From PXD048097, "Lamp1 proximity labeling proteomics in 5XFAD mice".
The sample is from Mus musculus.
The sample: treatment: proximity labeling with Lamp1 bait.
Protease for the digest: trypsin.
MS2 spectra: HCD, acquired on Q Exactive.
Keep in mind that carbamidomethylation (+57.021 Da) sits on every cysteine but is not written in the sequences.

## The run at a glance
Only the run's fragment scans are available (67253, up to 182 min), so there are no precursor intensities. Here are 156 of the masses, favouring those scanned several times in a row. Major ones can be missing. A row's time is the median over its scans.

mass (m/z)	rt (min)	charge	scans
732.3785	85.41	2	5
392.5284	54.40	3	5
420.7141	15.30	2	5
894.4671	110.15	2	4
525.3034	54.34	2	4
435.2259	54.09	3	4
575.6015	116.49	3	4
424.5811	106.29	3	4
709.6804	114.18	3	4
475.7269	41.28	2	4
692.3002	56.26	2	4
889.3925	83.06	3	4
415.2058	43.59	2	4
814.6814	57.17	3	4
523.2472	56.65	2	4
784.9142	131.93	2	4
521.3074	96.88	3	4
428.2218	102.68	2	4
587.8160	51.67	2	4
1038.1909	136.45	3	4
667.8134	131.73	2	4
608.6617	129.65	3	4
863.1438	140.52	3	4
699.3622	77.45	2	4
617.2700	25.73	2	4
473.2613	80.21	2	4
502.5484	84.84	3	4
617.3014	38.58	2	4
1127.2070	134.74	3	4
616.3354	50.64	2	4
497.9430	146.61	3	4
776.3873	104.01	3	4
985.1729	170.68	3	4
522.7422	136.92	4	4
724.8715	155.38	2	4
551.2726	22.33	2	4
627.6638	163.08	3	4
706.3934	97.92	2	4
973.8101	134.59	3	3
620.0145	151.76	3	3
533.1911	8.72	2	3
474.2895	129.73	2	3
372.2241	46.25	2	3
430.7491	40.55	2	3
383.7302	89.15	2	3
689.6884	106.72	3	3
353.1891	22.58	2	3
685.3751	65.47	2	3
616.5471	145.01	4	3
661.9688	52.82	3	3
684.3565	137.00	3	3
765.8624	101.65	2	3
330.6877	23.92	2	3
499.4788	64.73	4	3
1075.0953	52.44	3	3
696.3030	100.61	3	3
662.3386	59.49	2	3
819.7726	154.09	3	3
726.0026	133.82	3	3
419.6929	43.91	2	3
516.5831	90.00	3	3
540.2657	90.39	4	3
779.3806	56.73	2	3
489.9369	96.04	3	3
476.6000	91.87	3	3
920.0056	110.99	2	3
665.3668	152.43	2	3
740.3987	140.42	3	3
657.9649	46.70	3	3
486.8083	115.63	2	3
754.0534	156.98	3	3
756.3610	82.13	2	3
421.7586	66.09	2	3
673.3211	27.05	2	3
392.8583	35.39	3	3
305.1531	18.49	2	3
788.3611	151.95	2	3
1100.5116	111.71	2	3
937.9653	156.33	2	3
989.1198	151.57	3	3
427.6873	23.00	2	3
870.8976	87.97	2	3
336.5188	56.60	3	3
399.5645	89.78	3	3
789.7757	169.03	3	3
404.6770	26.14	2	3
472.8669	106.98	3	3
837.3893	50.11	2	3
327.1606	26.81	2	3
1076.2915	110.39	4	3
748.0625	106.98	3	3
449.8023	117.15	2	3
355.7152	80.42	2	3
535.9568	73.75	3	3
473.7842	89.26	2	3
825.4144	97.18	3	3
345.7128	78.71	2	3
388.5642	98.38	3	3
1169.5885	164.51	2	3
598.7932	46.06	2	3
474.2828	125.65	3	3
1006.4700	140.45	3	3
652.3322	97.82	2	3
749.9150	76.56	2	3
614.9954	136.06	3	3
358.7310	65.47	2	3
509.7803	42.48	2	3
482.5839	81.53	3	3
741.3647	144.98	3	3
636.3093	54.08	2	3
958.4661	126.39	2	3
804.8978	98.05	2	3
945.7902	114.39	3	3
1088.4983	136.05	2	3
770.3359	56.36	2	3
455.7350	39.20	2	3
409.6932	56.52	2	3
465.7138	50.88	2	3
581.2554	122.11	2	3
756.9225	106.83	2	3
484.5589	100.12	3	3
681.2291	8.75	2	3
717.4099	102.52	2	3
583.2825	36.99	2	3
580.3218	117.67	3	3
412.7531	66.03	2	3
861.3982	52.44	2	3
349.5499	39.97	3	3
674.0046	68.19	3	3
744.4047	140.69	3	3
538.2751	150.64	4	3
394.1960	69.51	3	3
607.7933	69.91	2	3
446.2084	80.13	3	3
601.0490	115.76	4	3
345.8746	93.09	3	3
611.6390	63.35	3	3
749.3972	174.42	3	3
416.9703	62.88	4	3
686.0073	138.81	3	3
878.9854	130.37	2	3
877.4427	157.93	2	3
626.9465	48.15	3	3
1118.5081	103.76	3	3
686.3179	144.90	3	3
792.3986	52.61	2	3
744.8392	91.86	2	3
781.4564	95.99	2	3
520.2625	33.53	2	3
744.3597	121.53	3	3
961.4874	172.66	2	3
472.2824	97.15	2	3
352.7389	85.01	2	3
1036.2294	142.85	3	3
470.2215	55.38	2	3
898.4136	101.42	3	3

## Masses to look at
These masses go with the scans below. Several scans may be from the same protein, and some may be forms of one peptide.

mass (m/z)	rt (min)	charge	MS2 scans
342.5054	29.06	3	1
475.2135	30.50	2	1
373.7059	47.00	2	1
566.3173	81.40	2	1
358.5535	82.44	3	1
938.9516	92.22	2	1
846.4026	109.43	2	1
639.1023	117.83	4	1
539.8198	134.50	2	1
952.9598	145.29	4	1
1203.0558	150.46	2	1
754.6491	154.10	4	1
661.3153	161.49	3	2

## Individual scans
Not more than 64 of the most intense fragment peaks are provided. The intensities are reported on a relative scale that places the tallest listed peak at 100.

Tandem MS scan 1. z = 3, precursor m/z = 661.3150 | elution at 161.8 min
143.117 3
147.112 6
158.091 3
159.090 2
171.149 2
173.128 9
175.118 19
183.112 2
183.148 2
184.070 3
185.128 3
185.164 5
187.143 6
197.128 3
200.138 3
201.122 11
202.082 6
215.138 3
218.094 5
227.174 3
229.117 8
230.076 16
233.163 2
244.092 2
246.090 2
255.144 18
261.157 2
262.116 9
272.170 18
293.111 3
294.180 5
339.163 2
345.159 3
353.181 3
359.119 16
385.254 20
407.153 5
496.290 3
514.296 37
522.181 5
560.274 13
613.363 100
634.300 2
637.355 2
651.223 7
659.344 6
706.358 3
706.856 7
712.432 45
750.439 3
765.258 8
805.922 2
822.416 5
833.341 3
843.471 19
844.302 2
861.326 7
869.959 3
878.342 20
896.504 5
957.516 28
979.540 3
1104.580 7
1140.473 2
Peak labels: 175.118 is y1; 272.170 is y2; 385.254 is y3; 514.296 is y4; 613.363 is y5; 712.432 is y6; 843.471 is y7; 957.516 is y8; 1104.580 is y9; 230.076 is b2; 359.119 is b3; 522.181 is b4; 651.223 is b5; 765.258 is b6; 878.342 is b7; 158.091 is y1-NH3; 255.144 is y2-NH3; 496.290 is y4-H2O; 861.326 is b7-NH3; 202.082 is a2; 201.122 is VE-CO internal; 218.094 is NM-CO internal; 229.117 is VE internal; 233.163 is LF-CO internal; 244.092 is EN internal; 246.090 is NM internal; 261.157 is LF internal; 262.116 is FN internal; 293.111 is EY internal; 345.159 is NMV internal; 407.153 is YEN internal
Hits:
* NDEYENLFNMVVEIPR, 99%
Protein: Inorganic pyrophosphatase 2, mitochondrial (Ppa2, Q91VM9)

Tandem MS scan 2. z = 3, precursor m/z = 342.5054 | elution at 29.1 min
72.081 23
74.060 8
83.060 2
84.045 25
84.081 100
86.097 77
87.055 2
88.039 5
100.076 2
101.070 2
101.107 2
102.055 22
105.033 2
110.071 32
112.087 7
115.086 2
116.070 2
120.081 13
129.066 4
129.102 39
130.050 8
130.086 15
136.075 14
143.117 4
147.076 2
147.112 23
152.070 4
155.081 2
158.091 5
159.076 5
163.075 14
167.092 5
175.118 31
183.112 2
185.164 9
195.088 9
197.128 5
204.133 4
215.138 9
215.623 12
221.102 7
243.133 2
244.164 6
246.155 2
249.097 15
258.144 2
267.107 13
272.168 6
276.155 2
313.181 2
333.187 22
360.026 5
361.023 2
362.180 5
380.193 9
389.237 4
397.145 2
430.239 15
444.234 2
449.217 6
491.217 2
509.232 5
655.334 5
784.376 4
Peak labels: 175.118 is y1; 333.187 is y3; 430.239 is y4; 215.623 is y4++; 267.107 is b2; 380.193 is b3; 158.091 is y1-NH3; 249.097 is b2-H2O; 362.180 is b3-H2O; 449.217 is b4-H2O; 102.055 is a1; 74.060 is imm(T); 84.045 is imm(E-H2O); 86.097 is imm(L/I); 110.071 is imm(H); 112.087 is imm(R-NH3)
Hits:
* EHLSEPGTR, 98%
Protein: Phospholipase A-2-activating protein (Plaa, P27612)

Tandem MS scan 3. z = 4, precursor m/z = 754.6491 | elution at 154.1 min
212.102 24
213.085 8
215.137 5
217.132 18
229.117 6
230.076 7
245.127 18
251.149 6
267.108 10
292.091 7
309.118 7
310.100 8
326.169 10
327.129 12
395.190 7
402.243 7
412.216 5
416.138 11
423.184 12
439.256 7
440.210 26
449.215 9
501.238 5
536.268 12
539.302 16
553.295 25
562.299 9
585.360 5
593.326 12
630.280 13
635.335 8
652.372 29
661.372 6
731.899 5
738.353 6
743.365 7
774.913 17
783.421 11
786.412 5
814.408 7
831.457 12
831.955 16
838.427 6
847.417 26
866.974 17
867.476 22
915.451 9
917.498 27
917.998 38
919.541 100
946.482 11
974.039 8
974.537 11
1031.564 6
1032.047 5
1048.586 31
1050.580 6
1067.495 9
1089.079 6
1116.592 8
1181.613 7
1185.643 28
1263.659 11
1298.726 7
Peak labels: no ion series assigned
Hits: none found

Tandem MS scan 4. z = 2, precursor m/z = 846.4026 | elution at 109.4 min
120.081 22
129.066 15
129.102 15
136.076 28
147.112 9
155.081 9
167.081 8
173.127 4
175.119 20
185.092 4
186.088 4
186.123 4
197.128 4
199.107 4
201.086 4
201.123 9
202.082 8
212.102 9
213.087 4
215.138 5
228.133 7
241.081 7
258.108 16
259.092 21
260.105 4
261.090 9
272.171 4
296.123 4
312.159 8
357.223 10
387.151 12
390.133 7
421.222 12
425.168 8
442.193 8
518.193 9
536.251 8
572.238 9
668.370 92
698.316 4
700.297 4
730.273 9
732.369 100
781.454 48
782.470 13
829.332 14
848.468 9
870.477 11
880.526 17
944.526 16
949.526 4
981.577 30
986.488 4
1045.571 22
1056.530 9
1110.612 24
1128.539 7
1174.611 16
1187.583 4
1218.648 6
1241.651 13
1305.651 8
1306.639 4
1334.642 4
Peak labels: 175.119 is y1; 421.222 is y3; 536.251 is y4; 732.369 is y6; 944.526 is y8; 1045.571 is y9; 1174.611 is y10; 1305.651 is y11; 129.066 is b2; 258.108 is b3; 387.151 is b4; 518.193 is b5; 357.223 is y3-CH4SO; 668.370 is y6-CH4SO; 781.454 is y7-CH4SO; 880.526 is y8-CH4SO; 981.577 is y9-CH4SO; 1110.612 is y10-CH4SO; 1241.651 is y11-CH4SO; 730.273 is b7-H2O; 829.332 is b8-H2O; 390.133 is EEM internal
Hits:
* GAEEMETVIPVDVM(+15.99)R, 99%
Protein: Parkinson disease protein 7 homolog (Park7, Q99LX0)

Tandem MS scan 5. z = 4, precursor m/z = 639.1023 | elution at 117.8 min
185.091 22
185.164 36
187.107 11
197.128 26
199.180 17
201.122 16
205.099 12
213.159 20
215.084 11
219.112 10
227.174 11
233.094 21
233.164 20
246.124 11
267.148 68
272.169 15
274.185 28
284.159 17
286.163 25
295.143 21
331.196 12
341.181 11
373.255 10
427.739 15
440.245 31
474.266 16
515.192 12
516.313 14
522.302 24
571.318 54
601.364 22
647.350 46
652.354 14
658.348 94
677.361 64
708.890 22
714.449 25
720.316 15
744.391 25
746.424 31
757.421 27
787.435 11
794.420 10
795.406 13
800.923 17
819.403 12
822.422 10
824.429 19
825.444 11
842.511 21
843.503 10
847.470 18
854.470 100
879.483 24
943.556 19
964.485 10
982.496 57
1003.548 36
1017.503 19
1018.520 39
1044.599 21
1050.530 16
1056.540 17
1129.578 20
Peak labels: 274.185 is y2; 474.266 is y4; 571.318 is y5; 286.163 is y5++; 658.348 is y6; 757.421 is y7; 854.470 is y8; 427.739 is y8++; 744.391 is b14++; 800.923 is b15++; 341.181 is b4-H2O; 284.159 is PVS internal
Hits:
* IGTSPLKEDKEAFAIVPVSPAEVR, 90%
Protein: Inositol 1,4,5-trisphosphate-gated calcium channel ITPR1 (Itpr1, P11881)

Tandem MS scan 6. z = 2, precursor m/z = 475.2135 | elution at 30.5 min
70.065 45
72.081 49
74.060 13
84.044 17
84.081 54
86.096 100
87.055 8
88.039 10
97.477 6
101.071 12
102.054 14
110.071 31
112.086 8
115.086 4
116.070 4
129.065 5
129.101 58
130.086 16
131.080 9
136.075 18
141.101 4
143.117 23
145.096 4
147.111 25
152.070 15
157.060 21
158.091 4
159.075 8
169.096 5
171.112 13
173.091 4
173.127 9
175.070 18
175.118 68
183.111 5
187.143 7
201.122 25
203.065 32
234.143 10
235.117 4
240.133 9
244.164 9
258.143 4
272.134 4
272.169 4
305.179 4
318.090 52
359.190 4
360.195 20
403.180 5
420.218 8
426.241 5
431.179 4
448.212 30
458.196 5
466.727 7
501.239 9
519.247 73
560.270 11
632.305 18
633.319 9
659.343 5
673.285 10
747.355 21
Peak labels: 175.118 is y1; 448.212 is y4; 519.247 is y5; 747.355 is y7; 203.065 is b2; 318.090 is b3; 158.091 is y1-NH3; 272.134 is y2-H2O; 501.239 is y5-H2O; 175.070 is a2; 86.096 is imm(L/I); 88.039 is imm(D); 112.086 is imm(R-NH3)
Hits:
* SDDIASADR, 99%
Protein: CaM kinase-like vesicle-associated protein (Camkv, Q3UHL1)

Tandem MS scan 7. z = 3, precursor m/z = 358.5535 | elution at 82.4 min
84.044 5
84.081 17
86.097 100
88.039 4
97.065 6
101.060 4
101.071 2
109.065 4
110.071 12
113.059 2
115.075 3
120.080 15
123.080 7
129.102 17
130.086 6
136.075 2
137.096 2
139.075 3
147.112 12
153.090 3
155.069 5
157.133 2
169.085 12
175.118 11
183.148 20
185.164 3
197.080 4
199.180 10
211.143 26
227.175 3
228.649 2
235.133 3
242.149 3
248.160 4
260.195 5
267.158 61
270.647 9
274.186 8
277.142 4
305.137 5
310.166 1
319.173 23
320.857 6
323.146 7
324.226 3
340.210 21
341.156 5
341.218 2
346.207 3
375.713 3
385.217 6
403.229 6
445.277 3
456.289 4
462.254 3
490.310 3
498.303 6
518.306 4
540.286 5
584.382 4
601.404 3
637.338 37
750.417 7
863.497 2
Peak labels: 175.118 is y1; 274.186 is y2; 403.229 is y3; 540.286 is y4; 270.647 is y4++; 637.338 is y5; 319.173 is y5++; 750.417 is y6; 375.713 is y6++; 863.497 is y7; 320.857 is y8+++; 211.143 is b2; 324.226 is b3; 385.217 is y3-H2O; 310.166 is y5-H2O++; 183.148 is a2; 199.180 is LL-CO internal; 227.175 is LL internal; 84.044 is imm(E-H2O); 86.097 is imm(L/I); 110.071 is imm(H)
Hits:
* LPLLPHEVR, 99%
Protein: ATPase GET3 (Get3, O54984)

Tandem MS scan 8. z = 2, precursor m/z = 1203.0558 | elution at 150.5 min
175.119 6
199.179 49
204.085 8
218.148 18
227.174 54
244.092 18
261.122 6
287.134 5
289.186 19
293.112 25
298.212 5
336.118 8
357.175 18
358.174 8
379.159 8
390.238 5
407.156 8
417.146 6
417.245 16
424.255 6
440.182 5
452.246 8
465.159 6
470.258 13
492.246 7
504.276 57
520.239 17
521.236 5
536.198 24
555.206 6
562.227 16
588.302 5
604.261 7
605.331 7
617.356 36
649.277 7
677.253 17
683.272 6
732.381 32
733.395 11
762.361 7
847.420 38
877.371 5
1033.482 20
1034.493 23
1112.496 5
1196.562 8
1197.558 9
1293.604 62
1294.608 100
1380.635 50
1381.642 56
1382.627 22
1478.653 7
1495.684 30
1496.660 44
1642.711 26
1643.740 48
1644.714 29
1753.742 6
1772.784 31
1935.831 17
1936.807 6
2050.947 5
Peak labels: no ion series assigned
Hits: unassigned
Seems to contain ions of: ILAGDYEFDSPYWDDISQAAK, charge 2, m/z 1202.55; its peaks: 218.148 is y2; 227.174 is b2; 289.186 is y3; 298.212 is b3; 417.245 is y4; 470.258 is b5; 504.276 is y5; 847.420 is y8; 1196.562 is y10; 1293.604 is y11; 1380.635 is y12

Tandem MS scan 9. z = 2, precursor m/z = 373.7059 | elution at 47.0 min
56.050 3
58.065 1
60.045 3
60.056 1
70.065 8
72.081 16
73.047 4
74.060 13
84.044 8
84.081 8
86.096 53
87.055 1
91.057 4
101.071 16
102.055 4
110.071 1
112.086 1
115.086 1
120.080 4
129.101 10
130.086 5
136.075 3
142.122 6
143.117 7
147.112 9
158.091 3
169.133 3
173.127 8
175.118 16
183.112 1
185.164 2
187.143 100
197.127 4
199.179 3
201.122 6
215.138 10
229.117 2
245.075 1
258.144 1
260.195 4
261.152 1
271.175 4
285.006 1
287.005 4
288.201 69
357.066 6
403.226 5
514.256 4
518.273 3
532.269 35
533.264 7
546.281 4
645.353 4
Peak labels: 147.112 is y1; 532.269 is y5; 645.353 is y6; 215.138 is b2; 129.101 is y1-H2O; 130.086 is y1-NH3; 514.256 is y5-H2O; 197.127 is b2-H2O; 74.060 is a1; 187.143 is a2; 173.127 is LS-CO internal; 183.112 is LS-H2O internal; 201.122 is LS internal; 60.045 is imm(S); 70.065 is imm(P); 84.081 is imm(K-NH3); 86.096 is imm(L/I); 87.055 is imm(N)
Hits:
* TLSNSPK, 45%
Protein: Centromere protein K (Cenpk, A0A286YE26), if the peptide is right

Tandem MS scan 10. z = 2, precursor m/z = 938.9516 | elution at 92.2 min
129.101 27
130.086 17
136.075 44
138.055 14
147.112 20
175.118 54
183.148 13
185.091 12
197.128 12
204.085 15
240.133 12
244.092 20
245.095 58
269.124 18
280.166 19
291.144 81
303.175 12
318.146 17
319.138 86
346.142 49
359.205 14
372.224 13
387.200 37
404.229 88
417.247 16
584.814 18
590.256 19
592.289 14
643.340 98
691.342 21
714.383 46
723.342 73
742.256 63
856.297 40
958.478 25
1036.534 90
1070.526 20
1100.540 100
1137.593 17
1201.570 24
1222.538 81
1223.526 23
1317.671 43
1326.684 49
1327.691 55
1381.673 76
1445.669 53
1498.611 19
Peak labels: 147.112 is y1; 417.247 is y4; 643.340 is y6; 714.383 is y7; 1100.540 is y11; 1201.570 is y12; 1445.669 is y14; 723.342 is y14++; 319.138 is b4; 129.101 is y1-H2O; 130.086 is y1-NH3; 1036.534 is y11-CH4SO; 1137.593 is y12-CH4SO; 592.289 is y12-H2O++; 1381.673 is y14-CH4SO; 691.342 is y14-CH4SO++; 291.144 is a4; 240.133 is AAP internal; 346.142 is PM(+15.99)T internal
Hits:
* GGGFLPM(+15.99)TPM(+15.99)AAAPEGNVK, 90%
Protein: Inositol 1,4,5-trisphosphate-gated calcium channel ITPR1 (Itpr1, P11881)

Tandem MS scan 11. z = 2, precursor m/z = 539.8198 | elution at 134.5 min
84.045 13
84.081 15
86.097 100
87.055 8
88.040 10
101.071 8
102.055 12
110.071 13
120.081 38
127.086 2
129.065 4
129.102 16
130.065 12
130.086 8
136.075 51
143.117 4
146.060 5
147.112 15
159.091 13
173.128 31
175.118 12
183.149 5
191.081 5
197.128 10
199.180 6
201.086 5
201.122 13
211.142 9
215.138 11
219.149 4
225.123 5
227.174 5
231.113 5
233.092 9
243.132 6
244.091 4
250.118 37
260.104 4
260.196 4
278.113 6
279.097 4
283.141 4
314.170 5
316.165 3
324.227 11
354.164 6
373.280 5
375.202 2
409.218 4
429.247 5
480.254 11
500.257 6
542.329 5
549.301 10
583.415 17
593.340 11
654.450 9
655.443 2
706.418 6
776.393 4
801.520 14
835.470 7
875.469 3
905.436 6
Peak labels: 147.112 is y1; 260.196 is y2; 373.280 is y3; 583.415 is y5; 654.450 is y6; 801.520 is y7; 278.113 is b2; 129.102 is y1-H2O; 130.086 is y1-NH3; 260.104 is b2-H2O; 87.055 is a1; 250.118 is a2; 183.149 is PL-CO internal; 199.180 is LL-CO internal; 211.142 is PL internal; 227.174 is LL internal; 316.165 is FAP internal; 324.227 is PLL internal; 429.247 is FAPL internal; 84.081 is imm(K-NH3); 86.097 is imm(L/I); 120.081 is imm(F); 136.075 is imm(Y)
Hits:
* NYFAPLLLK, 99%
Protein: NPC intracellular cholesterol transporter 1 (Npc1, O35604)

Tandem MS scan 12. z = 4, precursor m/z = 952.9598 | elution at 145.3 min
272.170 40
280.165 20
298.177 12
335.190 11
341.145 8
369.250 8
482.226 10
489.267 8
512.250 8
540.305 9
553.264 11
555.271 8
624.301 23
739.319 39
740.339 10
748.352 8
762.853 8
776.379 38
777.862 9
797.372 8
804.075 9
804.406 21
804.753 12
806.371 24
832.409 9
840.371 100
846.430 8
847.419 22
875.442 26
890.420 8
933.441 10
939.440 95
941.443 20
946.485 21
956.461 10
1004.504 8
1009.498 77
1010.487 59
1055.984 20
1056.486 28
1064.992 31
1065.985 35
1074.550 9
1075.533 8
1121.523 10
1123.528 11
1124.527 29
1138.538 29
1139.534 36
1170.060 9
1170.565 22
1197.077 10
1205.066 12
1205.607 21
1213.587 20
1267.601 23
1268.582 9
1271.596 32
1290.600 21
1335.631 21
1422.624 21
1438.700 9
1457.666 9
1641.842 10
Peak labels: no ion series assigned
Hits: none found

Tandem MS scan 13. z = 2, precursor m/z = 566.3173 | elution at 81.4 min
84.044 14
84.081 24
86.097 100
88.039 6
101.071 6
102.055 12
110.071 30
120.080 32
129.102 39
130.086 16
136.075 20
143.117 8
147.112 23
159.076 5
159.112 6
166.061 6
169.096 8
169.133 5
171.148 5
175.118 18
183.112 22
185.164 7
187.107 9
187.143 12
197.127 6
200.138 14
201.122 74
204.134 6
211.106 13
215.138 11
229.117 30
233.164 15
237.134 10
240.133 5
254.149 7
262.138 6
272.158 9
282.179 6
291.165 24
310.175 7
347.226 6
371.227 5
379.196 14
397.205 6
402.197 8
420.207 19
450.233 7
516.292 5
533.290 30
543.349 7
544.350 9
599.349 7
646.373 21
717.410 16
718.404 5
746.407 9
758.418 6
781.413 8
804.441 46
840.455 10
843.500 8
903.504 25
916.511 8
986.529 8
Peak labels: 147.112 is y1; 204.134 is y2; 291.165 is y3; 420.207 is y4; 533.290 is y5; 646.373 is y6; 717.410 is y7; 804.441 is y8; 903.504 is y9; 229.117 is b2; 129.102 is y1-H2O; 130.086 is y1-NH3; 187.107 is y2-NH3; 402.197 is y4-H2O; 211.106 is b2-H2O; 310.175 is b3-H2O; 397.205 is b4-H2O; 102.055 is a1; 201.122 is a2; 159.076 is SA internal; 254.149 is SAI-H2O internal; 272.158 is SAI internal; 371.227 is VSAI internal; 84.044 is imm(E-H2O); 84.081 is imm(K-NH3); 86.097 is imm(L/I)
Hits:
* EVVSAIIESGK, 99%
Protein: LanC-like protein 2 (Lancl2, Q9JJK2)

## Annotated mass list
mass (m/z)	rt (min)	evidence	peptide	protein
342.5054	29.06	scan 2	EHLSEPGTR	Plaa
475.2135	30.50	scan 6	SDDIASADR	Camkv
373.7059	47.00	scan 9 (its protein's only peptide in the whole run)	TLSNSPK (only a guess)	Cenpk, if the peptide is right (rests on one peptide)
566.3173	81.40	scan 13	EVVSAIIESGK	Lancl2
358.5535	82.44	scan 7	LPLLPHEVR	Get3
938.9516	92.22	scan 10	GGGFLPM(+15.99)TPM(+15.99)AAAPEGNVK	Itpr1
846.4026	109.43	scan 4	GAEEMETVIPVDVM(+15.99)R	Park7
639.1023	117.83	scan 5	IGTSPLKEDKEAFAIVPVSPAEVR	Itpr1
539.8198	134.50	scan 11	NYFAPLLLK	Npc1
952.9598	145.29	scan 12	unlabelled	-
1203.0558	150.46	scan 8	unlabelled	-
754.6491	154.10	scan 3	unlabelled	-
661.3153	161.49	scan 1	NDEYENLFNMVVEIPR	Ppa2

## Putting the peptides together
- Scans 5 and 10: 2 peptides of Inositol 1,4,5-trisphosphate-gated calcium channel ITPR1 (Itpr1, P11881). These scans cover residues 418-441 and 938-956 of its 2749 residues.